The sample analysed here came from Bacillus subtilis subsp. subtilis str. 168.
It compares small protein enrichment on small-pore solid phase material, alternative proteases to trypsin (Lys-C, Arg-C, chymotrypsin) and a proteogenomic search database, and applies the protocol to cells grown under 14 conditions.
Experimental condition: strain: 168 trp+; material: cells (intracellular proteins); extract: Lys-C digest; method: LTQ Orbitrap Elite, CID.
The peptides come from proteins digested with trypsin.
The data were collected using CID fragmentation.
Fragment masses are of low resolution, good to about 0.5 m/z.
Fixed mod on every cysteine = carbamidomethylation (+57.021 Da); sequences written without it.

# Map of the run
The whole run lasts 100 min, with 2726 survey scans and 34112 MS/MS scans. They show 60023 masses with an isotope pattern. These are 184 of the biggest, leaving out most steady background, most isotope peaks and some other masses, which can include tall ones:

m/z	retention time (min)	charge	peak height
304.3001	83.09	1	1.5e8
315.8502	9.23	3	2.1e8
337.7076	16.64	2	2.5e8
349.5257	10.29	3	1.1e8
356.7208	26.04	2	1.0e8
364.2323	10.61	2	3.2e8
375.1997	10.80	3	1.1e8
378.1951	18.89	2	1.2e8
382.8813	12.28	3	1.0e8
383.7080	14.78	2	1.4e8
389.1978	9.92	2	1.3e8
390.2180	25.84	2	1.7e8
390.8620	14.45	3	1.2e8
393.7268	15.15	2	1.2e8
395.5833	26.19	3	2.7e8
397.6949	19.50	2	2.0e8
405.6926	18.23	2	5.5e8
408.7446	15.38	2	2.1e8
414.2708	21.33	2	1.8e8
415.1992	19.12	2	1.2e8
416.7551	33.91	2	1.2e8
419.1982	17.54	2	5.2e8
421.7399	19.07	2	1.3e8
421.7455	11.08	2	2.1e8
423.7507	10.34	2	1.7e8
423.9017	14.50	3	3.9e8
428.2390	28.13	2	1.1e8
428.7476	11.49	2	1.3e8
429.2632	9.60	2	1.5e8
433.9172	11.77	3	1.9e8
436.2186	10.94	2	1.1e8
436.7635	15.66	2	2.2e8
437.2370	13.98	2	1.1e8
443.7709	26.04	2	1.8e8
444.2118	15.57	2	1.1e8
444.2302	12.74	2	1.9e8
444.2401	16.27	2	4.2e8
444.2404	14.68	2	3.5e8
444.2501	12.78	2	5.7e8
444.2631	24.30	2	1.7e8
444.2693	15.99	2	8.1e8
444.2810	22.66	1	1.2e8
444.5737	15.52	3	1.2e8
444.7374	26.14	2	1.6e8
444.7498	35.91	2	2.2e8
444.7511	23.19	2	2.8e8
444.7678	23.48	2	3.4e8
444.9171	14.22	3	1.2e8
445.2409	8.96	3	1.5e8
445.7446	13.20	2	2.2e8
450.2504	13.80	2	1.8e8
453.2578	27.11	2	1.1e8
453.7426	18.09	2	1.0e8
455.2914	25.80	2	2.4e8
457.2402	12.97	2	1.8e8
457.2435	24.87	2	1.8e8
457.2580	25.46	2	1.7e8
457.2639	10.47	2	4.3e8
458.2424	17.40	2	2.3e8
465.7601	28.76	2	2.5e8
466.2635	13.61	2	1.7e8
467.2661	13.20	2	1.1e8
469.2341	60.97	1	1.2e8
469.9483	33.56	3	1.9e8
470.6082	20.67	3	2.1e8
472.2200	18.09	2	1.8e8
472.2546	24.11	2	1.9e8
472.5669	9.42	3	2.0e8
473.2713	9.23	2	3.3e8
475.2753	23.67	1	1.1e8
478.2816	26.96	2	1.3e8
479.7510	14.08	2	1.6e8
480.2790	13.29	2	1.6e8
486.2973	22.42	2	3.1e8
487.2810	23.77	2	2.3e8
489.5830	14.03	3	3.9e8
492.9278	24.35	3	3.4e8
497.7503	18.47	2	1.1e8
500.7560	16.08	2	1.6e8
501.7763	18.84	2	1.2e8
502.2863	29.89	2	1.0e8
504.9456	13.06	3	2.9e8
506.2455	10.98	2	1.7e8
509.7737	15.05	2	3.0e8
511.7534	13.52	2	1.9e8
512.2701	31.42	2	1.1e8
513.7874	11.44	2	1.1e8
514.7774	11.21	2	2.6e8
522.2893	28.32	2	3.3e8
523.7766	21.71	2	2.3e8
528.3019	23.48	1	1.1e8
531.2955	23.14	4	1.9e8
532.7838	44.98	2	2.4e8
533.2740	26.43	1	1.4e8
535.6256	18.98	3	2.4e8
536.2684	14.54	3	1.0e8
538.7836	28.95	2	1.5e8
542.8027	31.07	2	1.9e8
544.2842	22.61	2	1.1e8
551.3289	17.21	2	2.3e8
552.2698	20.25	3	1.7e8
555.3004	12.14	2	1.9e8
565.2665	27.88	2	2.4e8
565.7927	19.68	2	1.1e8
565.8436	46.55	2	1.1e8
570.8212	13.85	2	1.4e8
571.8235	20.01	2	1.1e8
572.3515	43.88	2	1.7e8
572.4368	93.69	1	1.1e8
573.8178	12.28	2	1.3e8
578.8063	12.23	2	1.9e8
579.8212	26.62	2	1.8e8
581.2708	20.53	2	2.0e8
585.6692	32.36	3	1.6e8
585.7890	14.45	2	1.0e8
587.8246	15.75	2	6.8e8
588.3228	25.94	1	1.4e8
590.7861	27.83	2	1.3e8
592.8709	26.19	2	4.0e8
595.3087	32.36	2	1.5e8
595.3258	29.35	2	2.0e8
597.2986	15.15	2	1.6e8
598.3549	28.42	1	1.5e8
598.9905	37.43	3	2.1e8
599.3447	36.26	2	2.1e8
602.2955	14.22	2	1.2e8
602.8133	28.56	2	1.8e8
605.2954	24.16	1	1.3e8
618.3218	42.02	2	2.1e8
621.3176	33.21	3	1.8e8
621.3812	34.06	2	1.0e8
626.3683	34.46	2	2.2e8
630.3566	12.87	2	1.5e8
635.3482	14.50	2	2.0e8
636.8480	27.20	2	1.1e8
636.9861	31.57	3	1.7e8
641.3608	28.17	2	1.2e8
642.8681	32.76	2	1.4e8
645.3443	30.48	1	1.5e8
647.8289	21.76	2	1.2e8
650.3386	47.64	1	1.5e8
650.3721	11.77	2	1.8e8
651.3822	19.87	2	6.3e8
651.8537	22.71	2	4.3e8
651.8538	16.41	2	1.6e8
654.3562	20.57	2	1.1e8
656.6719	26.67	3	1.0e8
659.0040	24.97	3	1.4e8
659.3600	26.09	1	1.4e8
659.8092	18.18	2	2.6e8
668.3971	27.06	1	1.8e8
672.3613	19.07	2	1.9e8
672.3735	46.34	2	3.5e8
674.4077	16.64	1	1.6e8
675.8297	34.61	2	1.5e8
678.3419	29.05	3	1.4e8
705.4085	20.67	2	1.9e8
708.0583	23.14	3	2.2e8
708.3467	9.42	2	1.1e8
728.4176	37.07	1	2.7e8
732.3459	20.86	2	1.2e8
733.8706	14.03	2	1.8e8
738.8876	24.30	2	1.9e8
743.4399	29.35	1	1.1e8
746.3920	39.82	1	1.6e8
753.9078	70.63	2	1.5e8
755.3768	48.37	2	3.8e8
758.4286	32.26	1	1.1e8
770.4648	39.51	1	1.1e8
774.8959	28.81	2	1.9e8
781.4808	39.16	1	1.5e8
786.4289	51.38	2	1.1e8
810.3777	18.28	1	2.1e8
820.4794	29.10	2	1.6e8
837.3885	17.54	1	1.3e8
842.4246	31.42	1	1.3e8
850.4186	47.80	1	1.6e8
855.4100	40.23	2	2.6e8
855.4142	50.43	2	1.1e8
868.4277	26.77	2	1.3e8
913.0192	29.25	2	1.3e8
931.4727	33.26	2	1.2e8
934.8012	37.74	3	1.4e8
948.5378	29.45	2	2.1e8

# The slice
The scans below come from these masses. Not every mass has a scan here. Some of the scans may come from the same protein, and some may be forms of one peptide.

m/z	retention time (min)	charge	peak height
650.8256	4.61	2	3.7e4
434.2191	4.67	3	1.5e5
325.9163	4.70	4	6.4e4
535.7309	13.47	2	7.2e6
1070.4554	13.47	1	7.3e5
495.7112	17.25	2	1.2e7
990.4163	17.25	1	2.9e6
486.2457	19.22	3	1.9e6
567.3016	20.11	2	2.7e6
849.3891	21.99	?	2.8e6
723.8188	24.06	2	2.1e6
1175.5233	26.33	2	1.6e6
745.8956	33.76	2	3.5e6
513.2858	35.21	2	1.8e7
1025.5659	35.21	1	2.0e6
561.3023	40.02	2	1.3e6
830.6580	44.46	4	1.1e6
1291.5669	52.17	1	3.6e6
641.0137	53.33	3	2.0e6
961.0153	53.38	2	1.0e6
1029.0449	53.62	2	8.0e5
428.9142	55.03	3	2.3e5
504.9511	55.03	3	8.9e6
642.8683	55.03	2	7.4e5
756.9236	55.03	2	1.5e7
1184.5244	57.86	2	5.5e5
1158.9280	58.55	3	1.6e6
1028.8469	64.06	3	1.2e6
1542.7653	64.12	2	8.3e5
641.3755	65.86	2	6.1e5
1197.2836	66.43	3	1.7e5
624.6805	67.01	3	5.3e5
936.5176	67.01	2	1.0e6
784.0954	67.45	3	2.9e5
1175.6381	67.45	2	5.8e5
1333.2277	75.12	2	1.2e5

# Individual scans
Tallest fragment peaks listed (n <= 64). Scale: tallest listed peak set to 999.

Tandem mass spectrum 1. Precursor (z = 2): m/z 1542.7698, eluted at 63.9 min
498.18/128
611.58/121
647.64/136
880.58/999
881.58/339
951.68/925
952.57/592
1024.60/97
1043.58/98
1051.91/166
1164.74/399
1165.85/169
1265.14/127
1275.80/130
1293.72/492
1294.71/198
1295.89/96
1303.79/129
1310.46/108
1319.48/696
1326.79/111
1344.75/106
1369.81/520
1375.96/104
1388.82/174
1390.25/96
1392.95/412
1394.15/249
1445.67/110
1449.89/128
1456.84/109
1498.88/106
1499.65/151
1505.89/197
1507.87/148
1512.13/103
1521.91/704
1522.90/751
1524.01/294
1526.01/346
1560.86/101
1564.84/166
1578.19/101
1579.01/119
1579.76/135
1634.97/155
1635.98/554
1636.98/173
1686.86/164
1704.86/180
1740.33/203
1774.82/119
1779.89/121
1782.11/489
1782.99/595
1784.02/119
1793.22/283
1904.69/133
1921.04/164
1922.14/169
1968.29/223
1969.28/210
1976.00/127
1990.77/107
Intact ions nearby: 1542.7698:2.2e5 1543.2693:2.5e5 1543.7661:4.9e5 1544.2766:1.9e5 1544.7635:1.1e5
Assignments:
y5 611.58
y8 880.58
y8 isotope 881.58
y9 951.68
y9 isotope 952.57
b10-NH3 1043.58
y11 1164.74
y11 isotope 1165.85
y12-H2O or a12 1275.80
y12 1293.72
y12 isotope 1294.71
b12 1303.79
y13 1392.95
y13 isotope 1394.15
y14 1521.91
y14 isotope 1522.90
y15 1634.97
y16 1782.11
y16 isotope 1782.99
b17 1921.04
b17 isotope 1922.14
Top candidate: YAITPNVDADGWFIEVENVAPTALYTSK [probable]

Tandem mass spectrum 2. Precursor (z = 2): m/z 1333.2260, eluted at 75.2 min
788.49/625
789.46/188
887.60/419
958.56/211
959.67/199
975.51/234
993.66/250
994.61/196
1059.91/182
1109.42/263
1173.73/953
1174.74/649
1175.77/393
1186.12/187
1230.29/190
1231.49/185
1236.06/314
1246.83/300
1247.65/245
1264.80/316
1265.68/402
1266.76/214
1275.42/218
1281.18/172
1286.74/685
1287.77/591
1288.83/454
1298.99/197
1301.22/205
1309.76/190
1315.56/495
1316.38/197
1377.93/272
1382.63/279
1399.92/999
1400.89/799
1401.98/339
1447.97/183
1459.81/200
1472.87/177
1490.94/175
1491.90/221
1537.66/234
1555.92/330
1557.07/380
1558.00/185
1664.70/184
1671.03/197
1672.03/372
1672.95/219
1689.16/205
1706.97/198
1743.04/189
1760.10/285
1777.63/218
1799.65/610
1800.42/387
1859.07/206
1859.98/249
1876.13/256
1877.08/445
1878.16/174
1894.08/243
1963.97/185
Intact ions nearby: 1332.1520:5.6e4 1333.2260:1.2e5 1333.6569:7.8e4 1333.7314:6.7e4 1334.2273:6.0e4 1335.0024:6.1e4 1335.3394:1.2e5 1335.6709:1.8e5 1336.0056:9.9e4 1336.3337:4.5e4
Assignments: no ion series assigned
Top candidate: no confident match

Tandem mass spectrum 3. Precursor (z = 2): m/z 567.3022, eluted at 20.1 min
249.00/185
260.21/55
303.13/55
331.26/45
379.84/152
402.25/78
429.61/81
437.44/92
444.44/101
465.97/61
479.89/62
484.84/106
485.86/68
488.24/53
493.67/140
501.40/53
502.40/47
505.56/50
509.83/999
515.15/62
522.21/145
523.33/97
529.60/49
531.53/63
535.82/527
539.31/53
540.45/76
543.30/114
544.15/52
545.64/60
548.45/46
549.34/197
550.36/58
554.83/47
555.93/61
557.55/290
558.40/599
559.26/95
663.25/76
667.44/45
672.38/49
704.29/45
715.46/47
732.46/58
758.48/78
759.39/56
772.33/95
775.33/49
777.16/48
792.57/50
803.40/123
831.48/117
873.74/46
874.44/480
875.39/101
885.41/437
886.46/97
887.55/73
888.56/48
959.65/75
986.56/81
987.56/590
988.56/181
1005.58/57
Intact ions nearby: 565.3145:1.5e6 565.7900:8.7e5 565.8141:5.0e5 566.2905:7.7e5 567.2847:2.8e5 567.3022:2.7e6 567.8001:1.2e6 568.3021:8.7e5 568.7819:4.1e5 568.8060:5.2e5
Assignments:
y2 260.21
y3 331.26
y7 2+ 379.84
y4 402.25
y8 2+ 444.44
y5 501.40
y9 2+ 509.83
p-H2O 2+ 558.40
b6-NH3 715.46
b6 732.46
y7 758.48
b7 803.40
b8 874.44
b8 isotope 875.39
b9 987.56
b9 isotope 988.56
Top candidate: DMETRVAAIK [secure]

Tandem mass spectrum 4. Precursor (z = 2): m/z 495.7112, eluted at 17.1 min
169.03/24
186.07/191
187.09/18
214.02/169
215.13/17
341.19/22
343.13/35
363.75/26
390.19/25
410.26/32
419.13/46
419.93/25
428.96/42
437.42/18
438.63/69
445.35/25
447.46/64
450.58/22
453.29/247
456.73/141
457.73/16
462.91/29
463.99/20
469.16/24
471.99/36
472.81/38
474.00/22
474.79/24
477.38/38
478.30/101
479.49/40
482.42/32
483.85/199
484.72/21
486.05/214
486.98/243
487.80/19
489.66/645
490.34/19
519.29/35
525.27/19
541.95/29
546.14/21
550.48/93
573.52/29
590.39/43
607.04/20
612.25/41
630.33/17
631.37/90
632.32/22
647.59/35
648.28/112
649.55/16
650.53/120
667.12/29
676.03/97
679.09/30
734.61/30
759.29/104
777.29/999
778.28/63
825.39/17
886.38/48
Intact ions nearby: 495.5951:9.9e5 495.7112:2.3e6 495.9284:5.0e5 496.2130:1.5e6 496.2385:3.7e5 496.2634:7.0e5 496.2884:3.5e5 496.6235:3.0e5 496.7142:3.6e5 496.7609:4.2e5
Assignments:
a2 186.07
b2 214.02
b3 343.13
y3 390.19
p-H2O 2+ 486.98
y4 519.29
y5 648.28
y6-H2O 759.29
y6 777.29
y6 isotope 778.28
b7 825.39
Top candidate: NVEEEHSF [secure]

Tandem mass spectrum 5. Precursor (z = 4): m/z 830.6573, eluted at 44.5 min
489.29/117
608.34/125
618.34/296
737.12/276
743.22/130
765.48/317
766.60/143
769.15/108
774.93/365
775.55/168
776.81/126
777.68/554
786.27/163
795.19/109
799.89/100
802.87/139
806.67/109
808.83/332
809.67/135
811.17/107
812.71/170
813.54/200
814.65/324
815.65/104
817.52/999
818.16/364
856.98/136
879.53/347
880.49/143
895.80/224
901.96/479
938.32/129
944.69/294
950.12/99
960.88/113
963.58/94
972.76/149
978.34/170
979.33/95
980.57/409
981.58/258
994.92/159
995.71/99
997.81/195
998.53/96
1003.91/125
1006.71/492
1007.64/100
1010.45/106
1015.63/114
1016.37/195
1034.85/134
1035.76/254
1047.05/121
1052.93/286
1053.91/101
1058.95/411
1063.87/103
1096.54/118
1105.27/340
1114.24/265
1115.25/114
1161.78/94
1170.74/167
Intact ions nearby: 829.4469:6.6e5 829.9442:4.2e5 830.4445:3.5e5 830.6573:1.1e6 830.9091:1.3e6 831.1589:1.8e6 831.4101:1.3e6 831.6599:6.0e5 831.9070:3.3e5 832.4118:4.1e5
Assignments:
y4 489.29
b10 2+ 608.34
y5 618.34
y6 765.48
y6 isotope 766.60
b21 3+ 814.65
b14 2+ 856.98
y7 879.53
y7 isotope 880.49
b15 2+ 950.12
y8-NH3 963.58
y8 980.57
y8 isotope 981.58
b16 2+ 1006.71
b27 3+ 1058.95
b19-H2O 2+ 1105.27
b19 2+ 1114.24
b20 2+ 1170.74
Top candidate: EEAQRSGMYYVNQRWLGGTLTNFETIQK [secure]

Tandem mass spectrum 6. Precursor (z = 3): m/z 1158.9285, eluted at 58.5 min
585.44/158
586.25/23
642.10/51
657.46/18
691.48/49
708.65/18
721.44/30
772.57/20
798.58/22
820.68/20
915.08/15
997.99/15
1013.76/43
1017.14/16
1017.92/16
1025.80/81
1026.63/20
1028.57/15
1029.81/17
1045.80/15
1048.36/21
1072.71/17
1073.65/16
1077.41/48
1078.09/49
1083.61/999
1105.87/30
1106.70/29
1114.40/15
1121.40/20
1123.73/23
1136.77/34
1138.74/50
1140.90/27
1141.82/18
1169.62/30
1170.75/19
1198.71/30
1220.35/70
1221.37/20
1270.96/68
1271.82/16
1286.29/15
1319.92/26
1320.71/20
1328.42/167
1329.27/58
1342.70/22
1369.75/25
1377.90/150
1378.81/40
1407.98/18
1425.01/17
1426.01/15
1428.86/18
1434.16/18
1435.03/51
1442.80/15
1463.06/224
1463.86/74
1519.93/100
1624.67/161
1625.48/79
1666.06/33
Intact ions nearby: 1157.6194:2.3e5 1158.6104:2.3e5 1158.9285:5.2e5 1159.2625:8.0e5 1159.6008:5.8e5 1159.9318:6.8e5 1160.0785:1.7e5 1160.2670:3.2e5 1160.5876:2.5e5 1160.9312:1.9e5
Assignments:
y11 2+ 585.44
y12 2+ 642.10
y13 2+ 691.48
b7 721.44
y7 772.57
y15 2+ 798.58
b8 820.68
y19 2+ 1025.80
y11 1169.62
y11 isotope 1170.75
y22 2+ 1220.35
y23 2+ 1270.96
y24 2+ 1328.42
y25 2+ 1377.90
y27 2+ 1463.06
y30 2+ 1624.67
Top candidate: NIPIIGIVDTNCDPDEIDVVIPANDDAIRAVK [secure]

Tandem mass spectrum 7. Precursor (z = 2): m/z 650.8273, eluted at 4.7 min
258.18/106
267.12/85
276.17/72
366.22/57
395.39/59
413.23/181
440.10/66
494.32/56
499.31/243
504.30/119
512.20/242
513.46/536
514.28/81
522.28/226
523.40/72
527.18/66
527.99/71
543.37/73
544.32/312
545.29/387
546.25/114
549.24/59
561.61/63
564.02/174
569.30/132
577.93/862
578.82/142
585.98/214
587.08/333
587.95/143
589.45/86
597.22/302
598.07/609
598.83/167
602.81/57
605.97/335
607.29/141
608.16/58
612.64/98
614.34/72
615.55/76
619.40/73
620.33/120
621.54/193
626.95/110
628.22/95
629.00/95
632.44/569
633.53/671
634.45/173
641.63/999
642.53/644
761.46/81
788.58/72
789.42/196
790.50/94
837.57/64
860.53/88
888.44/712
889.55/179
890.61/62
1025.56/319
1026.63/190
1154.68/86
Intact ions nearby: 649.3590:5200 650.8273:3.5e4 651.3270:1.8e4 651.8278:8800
Assignments:
y2-H2O 258.18
y2 276.17
y3 413.23
y4-H2O 494.32
y4 512.20
b10 2+ 513.46
b11 2+ 577.93
b6 619.40
p-H2O 2+ 641.63
b8 789.42
b8 isotope 790.50
b9 888.44
b9 isotope 889.55
b10 1025.56
b10 isotope 1026.63
b11 1154.68
Top candidate: CSAGSRAVVHEK [probable]

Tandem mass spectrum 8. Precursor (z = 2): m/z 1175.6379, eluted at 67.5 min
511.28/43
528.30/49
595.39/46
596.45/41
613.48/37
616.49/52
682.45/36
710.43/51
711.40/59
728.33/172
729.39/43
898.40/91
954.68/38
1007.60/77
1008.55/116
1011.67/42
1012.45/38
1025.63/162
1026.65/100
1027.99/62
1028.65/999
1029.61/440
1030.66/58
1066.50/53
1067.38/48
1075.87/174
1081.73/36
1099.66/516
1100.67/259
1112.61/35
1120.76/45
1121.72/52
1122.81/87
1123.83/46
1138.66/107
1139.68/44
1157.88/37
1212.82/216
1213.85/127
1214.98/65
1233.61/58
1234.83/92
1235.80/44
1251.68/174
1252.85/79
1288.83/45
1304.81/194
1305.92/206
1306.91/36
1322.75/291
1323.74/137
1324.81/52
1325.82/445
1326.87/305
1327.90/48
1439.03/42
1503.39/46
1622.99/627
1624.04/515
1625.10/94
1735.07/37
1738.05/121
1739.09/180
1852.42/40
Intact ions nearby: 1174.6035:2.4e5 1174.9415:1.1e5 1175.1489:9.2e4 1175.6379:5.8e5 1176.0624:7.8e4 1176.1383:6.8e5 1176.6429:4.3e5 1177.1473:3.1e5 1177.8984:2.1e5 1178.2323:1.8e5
Assignments:
b6-H2O 595.39
b6 613.48
y5 616.49
b7-H2O 710.43
b7-NH3 711.40
b7 728.33
b7 isotope 729.39
b10-H2O 1007.60
b10-NH3 1008.55
b10 1025.63
b10 isotope 1026.65
y8 1028.65
y8 isotope 1029.61
y19 2+ 1075.87
y9-H2O 1081.73
y9 1099.66
y9 isotope 1100.67
b11-H2O 1120.76
b11-NH3 1121.72
b11 1138.66
b11 isotope 1139.68
y10 1212.82
y10 isotope 1213.85
b12-NH3 1234.83
b12-NH3 isotope 1235.80
b12 1251.68
b12 isotope 1252.85
b13-H2O 1304.81
b13-NH3 1305.92
b13-NH3 isotope 1306.91
b13 1322.75
b13 isotope 1323.74
y11 1325.82
y11 isotope 1326.87
y12 1439.03
y14 1622.99
y14 isotope 1624.04
b16 1735.07
y15 1738.05
Top candidate: TVQGNLDPSILLAPWEVIEQK [secure]

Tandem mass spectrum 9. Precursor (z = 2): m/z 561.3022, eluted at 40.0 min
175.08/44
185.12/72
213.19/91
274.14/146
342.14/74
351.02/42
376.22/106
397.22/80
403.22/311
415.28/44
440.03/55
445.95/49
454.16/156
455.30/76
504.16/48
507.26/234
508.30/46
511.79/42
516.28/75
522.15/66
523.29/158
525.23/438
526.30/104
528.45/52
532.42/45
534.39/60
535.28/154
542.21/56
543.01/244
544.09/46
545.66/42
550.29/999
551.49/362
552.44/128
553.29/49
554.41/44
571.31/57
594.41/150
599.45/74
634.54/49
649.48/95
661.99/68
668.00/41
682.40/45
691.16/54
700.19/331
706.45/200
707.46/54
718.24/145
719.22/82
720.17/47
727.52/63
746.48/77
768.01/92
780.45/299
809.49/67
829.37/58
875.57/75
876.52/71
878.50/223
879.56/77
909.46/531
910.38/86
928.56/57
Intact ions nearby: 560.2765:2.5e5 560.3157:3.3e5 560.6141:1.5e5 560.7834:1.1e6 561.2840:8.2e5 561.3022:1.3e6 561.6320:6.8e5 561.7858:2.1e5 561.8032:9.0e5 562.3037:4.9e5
Assignments:
a2 185.12
b2 213.19
b3 342.14
y3 376.22
y8 2+ 511.79
y4 523.29
b4 528.45
a5 571.31
y5 594.41
b5 599.45
b6 746.48
y6 780.45
b7-H2O 829.37
y7 909.46
y7 isotope 910.38
Top candidate: VLEWAFTQK [secure]

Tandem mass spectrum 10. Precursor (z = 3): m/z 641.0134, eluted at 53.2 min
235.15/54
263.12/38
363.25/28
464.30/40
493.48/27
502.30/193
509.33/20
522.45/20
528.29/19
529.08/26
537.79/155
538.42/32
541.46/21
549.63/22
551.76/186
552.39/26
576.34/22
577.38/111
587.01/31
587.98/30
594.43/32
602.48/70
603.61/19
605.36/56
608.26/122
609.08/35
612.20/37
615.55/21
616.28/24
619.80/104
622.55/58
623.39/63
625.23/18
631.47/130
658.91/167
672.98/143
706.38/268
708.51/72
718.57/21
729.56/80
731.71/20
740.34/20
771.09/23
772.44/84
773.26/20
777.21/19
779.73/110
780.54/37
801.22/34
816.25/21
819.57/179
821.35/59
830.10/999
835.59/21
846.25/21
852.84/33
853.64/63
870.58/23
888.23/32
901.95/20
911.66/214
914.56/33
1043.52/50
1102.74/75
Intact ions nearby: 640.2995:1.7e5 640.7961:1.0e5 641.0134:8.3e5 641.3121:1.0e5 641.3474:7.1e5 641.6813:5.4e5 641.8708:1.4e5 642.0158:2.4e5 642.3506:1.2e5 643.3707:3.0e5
Assignments:
a2 235.15
b2 263.12
y3 363.25
y4 464.30
b8 2+ 502.30
y9 2+ 537.79
b9 2+ 551.76
y5 577.38
b5 605.36
b10 2+ or y15 3+ 608.26
y11 2+ 658.91
b11 2+ 672.98
y6 706.38
y12 2+ 708.51
b6 718.57
b12 2+ 729.56
y13 2+ 772.44
y7 819.57
y14 2+ 830.10
b15 2+ 888.23
y15 2+ 911.66
b9 1102.74
Top candidate: VYDQVLERVIEITESK [secure]

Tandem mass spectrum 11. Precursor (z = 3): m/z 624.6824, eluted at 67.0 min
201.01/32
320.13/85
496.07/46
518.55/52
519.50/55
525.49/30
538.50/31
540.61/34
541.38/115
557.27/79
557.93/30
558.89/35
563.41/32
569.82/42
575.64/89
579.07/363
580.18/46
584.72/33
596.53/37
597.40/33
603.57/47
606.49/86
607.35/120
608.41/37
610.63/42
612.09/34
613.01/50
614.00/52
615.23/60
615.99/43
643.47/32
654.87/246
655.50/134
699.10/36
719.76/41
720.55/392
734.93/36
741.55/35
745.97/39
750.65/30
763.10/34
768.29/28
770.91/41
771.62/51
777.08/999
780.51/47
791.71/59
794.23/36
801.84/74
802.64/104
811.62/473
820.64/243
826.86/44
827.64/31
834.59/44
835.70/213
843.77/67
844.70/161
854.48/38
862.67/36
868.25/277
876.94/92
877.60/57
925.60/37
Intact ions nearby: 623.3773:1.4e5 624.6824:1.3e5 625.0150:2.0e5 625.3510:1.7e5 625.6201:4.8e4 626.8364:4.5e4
Assignments:
y3 320.13
b5 557.27
b12 2+ 654.87
y6 or b13 2+ 720.55
b14 2+ 777.08
y14 2+ 780.51
b15-H2O 2+ 811.62
b15 2+ 820.64
y7 834.59
y15-H2O 2+ 835.70
y15 2+ 844.70
b8 854.48
b16-H2O 2+ 868.25
b16 2+ 876.94
b9 925.60
Top candidate: AIQEDALLALNRMLSIT [secure]

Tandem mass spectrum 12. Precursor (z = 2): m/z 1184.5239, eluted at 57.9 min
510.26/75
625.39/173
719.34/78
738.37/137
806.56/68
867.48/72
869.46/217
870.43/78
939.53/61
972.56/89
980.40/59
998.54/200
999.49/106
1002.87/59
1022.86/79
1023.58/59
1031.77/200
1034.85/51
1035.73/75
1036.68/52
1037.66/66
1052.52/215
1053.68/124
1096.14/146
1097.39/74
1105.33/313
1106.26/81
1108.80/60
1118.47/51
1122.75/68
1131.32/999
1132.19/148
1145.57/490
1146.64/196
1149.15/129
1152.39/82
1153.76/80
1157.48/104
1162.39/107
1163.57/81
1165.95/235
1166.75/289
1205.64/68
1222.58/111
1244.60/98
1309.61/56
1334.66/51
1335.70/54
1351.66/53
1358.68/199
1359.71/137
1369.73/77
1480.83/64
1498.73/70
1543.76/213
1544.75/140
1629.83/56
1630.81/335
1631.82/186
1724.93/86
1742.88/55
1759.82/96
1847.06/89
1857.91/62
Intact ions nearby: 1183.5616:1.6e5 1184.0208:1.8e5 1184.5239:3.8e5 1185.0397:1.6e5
Assignments:
y4 510.26
y5 625.39
b8-H2O 719.34
y6 738.37
y7 869.46
y7 isotope 870.43
y8-H2O 980.40
y8 998.54
y8 isotope 999.49
y19 2+ 1031.77
y20-H2O 2+ 1096.14
y20 2+ 1105.33
y9 1145.57
y9 isotope 1146.64
b13-NH3 1205.64
b13 1222.58
y10 1244.60
b14-H2O 1351.66
y11 1358.68
y11 isotope 1359.71
b14 1369.73
b15 1498.73
y13 1543.76
y13 isotope 1544.75
b16 1629.83
y14 1630.81
y14 isotope 1631.82
y15 1759.82
y16 1847.06
b18 1857.91
Top candidate: SAFGGTSESGQNVFEMLDSFEK selected as M+1 [probable]

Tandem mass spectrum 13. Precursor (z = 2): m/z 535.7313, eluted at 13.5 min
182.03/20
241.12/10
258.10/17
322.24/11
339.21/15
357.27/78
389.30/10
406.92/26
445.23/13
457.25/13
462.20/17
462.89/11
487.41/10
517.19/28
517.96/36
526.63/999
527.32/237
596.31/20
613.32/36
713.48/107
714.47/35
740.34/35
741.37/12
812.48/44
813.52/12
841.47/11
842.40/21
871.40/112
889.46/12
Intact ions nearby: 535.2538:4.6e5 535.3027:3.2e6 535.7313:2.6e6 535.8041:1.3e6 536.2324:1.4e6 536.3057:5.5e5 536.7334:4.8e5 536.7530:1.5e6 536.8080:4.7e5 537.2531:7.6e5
Assignments:
y7 2+ 406.92
p-H2O 2+ 526.63
y5 613.32
b7-H2O 740.34
y7 812.48
y7 isotope 813.52
b8-H2O 871.40
b8 889.46
Top candidate: EEAQRSGMY [secure]

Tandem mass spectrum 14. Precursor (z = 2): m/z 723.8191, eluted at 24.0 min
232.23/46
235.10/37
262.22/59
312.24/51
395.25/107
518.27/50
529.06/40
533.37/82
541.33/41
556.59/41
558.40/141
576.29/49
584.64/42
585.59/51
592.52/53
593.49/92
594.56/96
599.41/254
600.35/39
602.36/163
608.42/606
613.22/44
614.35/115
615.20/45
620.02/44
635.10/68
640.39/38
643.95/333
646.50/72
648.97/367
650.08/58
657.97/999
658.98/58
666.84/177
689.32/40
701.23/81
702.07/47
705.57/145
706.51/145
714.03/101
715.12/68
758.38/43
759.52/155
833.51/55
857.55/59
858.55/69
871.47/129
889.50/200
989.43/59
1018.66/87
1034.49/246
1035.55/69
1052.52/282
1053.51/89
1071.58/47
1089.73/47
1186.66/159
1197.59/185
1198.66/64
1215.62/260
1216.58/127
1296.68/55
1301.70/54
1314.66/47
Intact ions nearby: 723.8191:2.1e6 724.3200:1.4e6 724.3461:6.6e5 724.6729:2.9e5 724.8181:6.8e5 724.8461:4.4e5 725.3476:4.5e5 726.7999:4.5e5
Assignments:
y2 232.23
b3-H2O 312.24
y3 395.25
y4-NH3 541.33
y4 558.40
b10 2+ 608.42
b5 614.35
b5 isotope 615.20
b11-H2O 2+ 648.97
b11 2+ 657.97
y5 689.32
b7 758.38
y7 833.51
b8-H2O 871.47
b8 889.50
y8 989.43
b9-H2O 1034.49
b9 1052.52
b9 isotope 1053.51
b10-H2O 1197.59
b10 1215.62
b10 isotope 1216.58
b11-H2O 1296.68
b11 1314.66
Top candidate: EEAQRSGMYYVN [secure]

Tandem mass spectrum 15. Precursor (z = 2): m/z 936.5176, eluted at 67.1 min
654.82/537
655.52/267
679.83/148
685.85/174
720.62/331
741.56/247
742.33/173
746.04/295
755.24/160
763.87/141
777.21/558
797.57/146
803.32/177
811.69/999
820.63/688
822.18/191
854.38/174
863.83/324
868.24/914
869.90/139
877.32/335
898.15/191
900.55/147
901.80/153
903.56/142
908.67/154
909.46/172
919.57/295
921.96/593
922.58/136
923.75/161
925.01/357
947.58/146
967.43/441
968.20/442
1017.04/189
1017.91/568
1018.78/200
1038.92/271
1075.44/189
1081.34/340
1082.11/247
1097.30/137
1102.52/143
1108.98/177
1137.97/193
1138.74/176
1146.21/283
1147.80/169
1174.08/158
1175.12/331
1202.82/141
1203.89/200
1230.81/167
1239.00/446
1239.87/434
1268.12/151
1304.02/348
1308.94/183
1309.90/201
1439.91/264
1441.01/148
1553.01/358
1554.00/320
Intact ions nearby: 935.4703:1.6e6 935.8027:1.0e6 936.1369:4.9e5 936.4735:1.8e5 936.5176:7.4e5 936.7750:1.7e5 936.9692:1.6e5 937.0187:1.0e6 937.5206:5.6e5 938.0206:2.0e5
The same neutral mass as scan 11, in a different charge state and at about the same time. Recurring here: that scan's b14 2+, b15 2+ and b16 2+.
Assignments:
y6 720.62
b7 741.56
b14 2+ 777.21
b15 2+ 820.63
b16 2+ 877.32
b9-NH3 908.67
y8 947.58
b10 1038.92
b12 1308.94
b13 1439.91
b13 isotope 1441.01
b14 1553.01
b14 isotope 1554.00
Top candidate: AIQEDALLALNRMLSIT [secure]

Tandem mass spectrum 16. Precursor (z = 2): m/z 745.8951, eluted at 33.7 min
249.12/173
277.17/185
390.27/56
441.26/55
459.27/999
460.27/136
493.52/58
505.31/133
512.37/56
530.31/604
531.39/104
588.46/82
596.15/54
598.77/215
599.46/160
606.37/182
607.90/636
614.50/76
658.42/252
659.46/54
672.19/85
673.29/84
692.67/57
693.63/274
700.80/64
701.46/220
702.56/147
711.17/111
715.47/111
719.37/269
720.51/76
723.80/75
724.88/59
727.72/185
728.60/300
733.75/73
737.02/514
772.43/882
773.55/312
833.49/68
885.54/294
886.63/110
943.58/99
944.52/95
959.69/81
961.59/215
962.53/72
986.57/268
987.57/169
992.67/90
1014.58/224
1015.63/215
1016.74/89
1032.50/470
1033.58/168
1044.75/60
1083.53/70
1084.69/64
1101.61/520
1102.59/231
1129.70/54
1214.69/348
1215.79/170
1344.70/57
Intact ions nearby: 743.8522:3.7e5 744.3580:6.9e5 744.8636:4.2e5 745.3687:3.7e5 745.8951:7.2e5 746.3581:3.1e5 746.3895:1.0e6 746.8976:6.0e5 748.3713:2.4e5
Assignments:
a2 249.12
b2 277.17
b3 390.27
y5-H2O 441.26
y5 459.27
y5 isotope 460.27
b4 505.31
y6-H2O 512.37
y6 530.31
y6 isotope 531.39
b5-H2O 588.46
b5 606.37
y12 2+ 607.90
y7 658.42
y7 isotope 659.46
b6-H2O 701.46
b6 719.37
b6 isotope 720.51
p-H2O 2+ 737.02
y8 772.43
y8 isotope 773.55
b7 833.49
y9 885.54
y9 isotope 886.63
b8-H2O 943.58
b8 961.59
b8 isotope 962.53
y10 986.57
y10 isotope 987.57
b9-H2O 1014.58
b9 1032.50
b9 isotope 1033.58
y11-H2O 1083.53
y11 1101.61
y11 isotope 1102.59
b10 1129.70
y12 1214.69
y12 isotope 1215.79
b13 1344.70
Top candidate: YIIDTINQAPAGSK [secure]

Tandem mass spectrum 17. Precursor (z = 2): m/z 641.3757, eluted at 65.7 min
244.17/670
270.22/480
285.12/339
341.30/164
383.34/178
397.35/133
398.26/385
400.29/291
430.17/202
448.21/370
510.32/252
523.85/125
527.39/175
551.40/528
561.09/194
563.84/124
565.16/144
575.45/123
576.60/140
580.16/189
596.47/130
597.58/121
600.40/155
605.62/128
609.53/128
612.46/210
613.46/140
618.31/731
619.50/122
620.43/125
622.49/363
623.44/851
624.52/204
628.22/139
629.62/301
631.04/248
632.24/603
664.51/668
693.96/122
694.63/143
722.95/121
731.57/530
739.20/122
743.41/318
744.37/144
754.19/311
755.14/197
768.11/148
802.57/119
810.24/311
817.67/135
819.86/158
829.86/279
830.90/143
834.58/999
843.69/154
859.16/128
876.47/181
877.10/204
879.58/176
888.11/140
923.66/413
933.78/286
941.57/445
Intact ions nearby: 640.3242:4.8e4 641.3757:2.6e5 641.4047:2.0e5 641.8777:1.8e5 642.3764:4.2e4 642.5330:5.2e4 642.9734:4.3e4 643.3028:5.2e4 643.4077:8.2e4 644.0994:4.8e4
Assignments:
b3 341.30
y4 448.21
b5 551.40
y6 618.31
y6 isotope 619.50
p-H2O 2+ 632.24
b6 664.51
y7 731.57
b8 834.58
b9 933.78
y9 941.57
Top candidate: LNIPIIGIVDTN [secure]

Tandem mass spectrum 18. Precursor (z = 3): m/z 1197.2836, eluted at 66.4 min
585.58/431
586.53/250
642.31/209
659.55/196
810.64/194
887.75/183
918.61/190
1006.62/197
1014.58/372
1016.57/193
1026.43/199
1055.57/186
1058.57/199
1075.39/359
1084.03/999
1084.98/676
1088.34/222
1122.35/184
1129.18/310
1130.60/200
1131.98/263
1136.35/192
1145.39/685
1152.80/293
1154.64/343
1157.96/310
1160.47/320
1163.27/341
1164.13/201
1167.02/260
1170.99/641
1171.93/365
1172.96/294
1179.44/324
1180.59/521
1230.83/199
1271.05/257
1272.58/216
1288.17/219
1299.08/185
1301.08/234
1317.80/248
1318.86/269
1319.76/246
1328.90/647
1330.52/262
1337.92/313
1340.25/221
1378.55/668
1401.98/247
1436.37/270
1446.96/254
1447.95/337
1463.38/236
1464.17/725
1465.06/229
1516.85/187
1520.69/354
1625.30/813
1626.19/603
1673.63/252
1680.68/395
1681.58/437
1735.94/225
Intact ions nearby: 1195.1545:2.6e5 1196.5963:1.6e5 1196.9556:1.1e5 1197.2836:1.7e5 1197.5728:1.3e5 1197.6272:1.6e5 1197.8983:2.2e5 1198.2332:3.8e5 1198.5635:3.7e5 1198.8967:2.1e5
Assignments:
y12 2+ 642.31
y19 2+ 1026.43
y10-H2O 1055.57
y20 2+ or y30 3+ 1084.03
y23 2+ 1271.05
y24 2+ 1328.90
y25 2+ 1378.55
y27 2+ 1463.38
b14-H2O 1520.69
y30 2+ 1625.30
Top candidate: LNIPIIGIVDTNCDPDEIDVVIPAN[Deamidated]DDAIRAVK selected as M+1 [outside chance] or LNIPIIGIVDTN[Deamidated]CDPDEIDVVIPAN[Deamidated]DDAIRAVK [outside chance]

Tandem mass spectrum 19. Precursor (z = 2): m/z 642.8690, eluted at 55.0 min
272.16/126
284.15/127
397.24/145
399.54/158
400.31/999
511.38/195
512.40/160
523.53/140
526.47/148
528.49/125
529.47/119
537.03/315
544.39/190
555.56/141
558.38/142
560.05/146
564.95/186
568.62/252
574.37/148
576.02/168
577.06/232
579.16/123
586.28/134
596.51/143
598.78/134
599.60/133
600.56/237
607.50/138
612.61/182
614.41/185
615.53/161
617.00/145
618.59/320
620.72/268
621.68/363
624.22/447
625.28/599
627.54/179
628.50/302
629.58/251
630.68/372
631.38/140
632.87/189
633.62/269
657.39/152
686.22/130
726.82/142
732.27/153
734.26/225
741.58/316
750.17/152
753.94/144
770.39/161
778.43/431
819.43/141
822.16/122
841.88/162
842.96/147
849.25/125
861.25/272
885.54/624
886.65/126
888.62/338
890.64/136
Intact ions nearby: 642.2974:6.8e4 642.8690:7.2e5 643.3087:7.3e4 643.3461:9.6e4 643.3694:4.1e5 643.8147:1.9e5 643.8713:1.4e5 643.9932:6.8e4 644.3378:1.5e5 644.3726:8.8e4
Assignments:
b3 284.15
b4 397.24
y3 400.31
y9 2+ 537.03
b5 544.39
y5 628.50
b6 657.39
y6 741.58
b8 885.54
b8 isotope 886.65
y7 888.62
Top candidate: PDALFIIDPRK [secure]

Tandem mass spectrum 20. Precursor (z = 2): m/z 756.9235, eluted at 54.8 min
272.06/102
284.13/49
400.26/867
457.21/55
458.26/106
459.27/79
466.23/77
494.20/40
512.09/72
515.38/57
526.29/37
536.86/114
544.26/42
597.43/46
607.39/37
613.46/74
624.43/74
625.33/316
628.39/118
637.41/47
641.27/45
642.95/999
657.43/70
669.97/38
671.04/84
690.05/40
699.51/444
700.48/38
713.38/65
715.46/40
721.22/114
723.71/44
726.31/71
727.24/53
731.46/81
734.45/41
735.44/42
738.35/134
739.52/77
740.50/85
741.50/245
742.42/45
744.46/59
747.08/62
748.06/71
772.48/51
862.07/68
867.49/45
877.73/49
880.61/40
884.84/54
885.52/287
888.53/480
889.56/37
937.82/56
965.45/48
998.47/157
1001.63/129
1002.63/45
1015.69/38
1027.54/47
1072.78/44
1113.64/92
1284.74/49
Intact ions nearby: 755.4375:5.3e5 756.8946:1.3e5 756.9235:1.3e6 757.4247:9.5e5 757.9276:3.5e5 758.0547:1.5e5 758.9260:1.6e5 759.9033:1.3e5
Compared with scan 19, this peptide measures about 228.11 Da heavier. The two peak together, so the shorter may have broken off the longer in the ion source. Recurring here: scan 19's y3, y5, y6, y7 and y9 2+. Moved by the same mass: scan 19's b4 to 625.33 (b6 here), b5 to 772.48 (b7 here), b6 to 885.52 (b8 here), b8 to 1113.64 (b10 here).
Assignments:
y3 400.26
b5-H2O 494.20
y4 515.38
y9 2+ 536.86
b6-H2O 607.39
b6 625.33
y5 628.39
y11 2+ 642.95
y12 2+ 699.51
y6 741.50
y6 isotope 742.42
p-H2O 2+ 748.06
b7 772.48
b8-H2O 867.49
b8 885.52
y7 888.53
y7 isotope 889.56
b9 998.47
y8 1001.63
y8 isotope 1002.63
y9 1072.78
b10 1113.64
y11 1284.74
Top candidate: DLPDALFIIDPRK [secure]

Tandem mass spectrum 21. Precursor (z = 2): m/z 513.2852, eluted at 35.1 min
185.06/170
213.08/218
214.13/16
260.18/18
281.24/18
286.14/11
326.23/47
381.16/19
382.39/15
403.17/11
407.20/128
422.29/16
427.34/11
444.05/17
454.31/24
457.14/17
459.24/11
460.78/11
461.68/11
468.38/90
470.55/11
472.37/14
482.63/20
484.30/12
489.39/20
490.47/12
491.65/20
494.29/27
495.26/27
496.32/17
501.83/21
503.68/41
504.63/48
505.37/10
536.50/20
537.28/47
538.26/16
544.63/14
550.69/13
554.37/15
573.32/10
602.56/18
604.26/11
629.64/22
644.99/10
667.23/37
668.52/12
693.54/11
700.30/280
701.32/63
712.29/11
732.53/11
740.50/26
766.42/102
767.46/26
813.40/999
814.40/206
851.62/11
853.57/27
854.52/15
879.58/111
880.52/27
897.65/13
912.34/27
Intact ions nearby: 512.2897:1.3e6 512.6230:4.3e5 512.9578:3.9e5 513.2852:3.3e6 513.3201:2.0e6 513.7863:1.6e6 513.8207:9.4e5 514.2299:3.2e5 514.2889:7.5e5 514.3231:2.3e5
Assignments:
a2 185.06
b2 213.08
b3 326.23
y6 2+ 407.20
y4 537.28
y4 isotope 538.26
y5 700.30
y5 isotope 701.32
y6 813.40
y6 isotope 814.40
b7 879.58
b7 isotope 880.52
y7 912.34
Top candidate: LVIYDQFK [secure]

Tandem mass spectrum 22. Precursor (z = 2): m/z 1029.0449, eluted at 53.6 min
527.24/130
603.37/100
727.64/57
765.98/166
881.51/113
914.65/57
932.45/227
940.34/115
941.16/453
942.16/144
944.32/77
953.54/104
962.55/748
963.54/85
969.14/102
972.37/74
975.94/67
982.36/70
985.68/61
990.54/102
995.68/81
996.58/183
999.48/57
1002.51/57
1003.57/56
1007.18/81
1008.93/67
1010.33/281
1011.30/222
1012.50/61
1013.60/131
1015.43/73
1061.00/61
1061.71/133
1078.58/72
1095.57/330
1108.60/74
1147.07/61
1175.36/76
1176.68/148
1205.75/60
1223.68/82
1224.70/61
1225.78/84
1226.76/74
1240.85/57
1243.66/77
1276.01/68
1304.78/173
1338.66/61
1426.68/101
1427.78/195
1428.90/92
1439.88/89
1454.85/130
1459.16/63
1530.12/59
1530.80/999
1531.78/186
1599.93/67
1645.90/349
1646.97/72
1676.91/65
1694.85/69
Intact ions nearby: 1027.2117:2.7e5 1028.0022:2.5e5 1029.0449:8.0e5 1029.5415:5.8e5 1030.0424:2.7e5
Assignments:
b5 527.24
y5 603.37
y13 2+ 765.98
b8 881.51
y8 962.55
y8 isotope 963.54
b9 996.58
y9 1061.71
b10-NH3 1078.58
b10 1095.57
y10 1176.68
y11 1304.78
b12-NH3 1338.66
b13 1454.85
y13 1530.80
y13 isotope 1531.78
y14 1645.90
y14 isotope 1646.97
Top candidate: LGQIDPEQDVPYVLETIK [secure]

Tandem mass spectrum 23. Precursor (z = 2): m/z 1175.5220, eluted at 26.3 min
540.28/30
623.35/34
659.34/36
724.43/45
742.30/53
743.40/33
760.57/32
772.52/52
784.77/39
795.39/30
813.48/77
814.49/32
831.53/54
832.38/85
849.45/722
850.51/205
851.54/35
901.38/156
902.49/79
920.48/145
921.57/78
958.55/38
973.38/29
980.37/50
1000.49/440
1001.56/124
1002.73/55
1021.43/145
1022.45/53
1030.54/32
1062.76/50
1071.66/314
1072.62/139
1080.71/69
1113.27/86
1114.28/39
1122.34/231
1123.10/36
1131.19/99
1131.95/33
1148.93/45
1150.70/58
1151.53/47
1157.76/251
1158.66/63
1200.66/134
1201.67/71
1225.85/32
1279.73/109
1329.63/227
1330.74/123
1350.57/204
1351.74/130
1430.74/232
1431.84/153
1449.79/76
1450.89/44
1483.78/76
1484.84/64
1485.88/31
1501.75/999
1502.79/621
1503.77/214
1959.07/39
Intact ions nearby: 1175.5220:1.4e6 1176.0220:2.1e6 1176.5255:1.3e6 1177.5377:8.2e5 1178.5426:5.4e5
Assignments:
y6 623.35
b7 772.52
y8-H2O 831.53
y8-NH3 832.38
y8 849.45
y8 isotope 850.51
b8 901.38
y9 920.48
y9 isotope 921.57
b9 1000.49
b9 isotope 1001.56
y10 1021.43
y10 isotope 1022.45
b10 1071.66
b10 isotope 1072.62
b21 2+ 1131.19
y11 1150.70
y11 isotope 1151.53
b11 1200.66
b11 isotope 1201.67
y12 1279.73
b12 1329.63
b12 isotope 1330.74
y13 1350.57
y13 isotope 1351.74
b13 1430.74
b13 isotope 1431.84
y14 1449.79
y14 isotope 1450.89
b14-H2O 1483.78
b14 1501.75
b14 isotope 1502.79
Top candidate: KQGEEEAEVAEETAPETETTTA [secure]

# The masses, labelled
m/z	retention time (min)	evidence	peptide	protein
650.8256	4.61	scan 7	CSAGSRAVVHEK	putC
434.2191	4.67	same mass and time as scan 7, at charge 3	CSAGSRAVVHEK	putC
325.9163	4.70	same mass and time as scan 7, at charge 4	CSAGSRAVVHEK	putC
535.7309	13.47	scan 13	EEAQRSGMY	rpsB
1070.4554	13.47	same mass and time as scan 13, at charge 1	EEAQRSGMY	rpsB
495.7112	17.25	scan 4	NVEEEHSF	yycD
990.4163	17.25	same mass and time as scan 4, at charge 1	NVEEEHSF	yycD
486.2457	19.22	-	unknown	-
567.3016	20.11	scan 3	DMETRVAAIK	nadA
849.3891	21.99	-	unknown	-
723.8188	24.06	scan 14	EEAQRSGMYYVN	rpsB
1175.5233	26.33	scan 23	KQGEEEAEVAEETAPETETTTA	rpsB
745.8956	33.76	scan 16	YIIDTINQAPAGSK	nadA
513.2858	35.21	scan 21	LVIYDQFK	yycD
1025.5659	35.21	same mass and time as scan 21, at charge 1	LVIYDQFK	yycD
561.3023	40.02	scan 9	VLEWAFTQK	nadA
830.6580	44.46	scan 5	EEAQRSGMYYVNQRWLGGTLTNFETIQK	rpsB
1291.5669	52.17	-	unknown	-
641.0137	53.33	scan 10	VYDQVLERVIEITESK	putC
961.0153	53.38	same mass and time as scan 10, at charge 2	VYDQVLERVIEITESK	putC
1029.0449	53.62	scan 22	LGQIDPEQDVPYVLETIK	hemE
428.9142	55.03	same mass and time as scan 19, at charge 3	PDALFIIDPRK	rpsB
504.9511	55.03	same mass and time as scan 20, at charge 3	DLPDALFIIDPRK	rpsB
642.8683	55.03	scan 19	PDALFIIDPRK	rpsB
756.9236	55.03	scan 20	DLPDALFIIDPRK	rpsB
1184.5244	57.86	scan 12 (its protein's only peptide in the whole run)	SAFGGTSESGQNVFEMLDSFEK selected as M+1	flgL (rests on one peptide)
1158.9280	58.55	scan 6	NIPIIGIVDTNCDPDEIDVVIPANDDAIRAVK	rpsB
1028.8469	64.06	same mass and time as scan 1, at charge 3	YAITPNVDADGWFIEVENVAPTALYTSK	yycD
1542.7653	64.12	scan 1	YAITPNVDADGWFIEVENVAPTALYTSK	yycD
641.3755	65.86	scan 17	LNIPIIGIVDTN	rpsB
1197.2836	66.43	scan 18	LNIPIIGIVDTNCDPDEIDVVIPAN[Deamidated]DDAIRAVK selected as M+1 (only a guess)	rpsB, if the peptide is right
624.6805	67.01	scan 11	AIQEDALLALNRMLSIT	nadA
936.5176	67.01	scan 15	AIQEDALLALNRMLSIT	nadA
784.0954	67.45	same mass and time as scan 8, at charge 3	TVQGNLDPSILLAPWEVIEQK	hemE
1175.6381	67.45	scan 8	TVQGNLDPSILLAPWEVIEQK	hemE
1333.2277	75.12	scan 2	unknown	-

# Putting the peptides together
- Scans 1, 4 and 21: 3 peptides of Uncharacterized protein YycD (yycD, P37480). These scans cover residues 5-32 and 51-66 of its 66 residues.
- Scans 3, 9, 11, 15 and 16: 4 peptides of Quinolinate synthase (nadA, Q9KWZ1). These scans cover residues 25-34, 168-176, 275-288 and 352-368 of its 368 residues.
- Scans 5, 6, 13, 14, 17, 19, 20 and 23: 8 peptides of Small ribosomal subunit protein uS2 (rpsB, P21464). These scans cover residues 82-109, 156-168, 179-211 and 225-246 of its 246 residues. Scan 18 may belong here too.
- Scans 7 and 10: 2 peptides of 1-pyrroline-5-carboxylate dehydrogenase 2 (putC, P94391). These scans cover residues 320-347 of its 515 residues.
- Scans 8 and 22: 2 peptides of Uroporphyrinogen decarboxylase (hemE, P32395). These scans cover residues 113-130 and 282-302 of its 353 residues.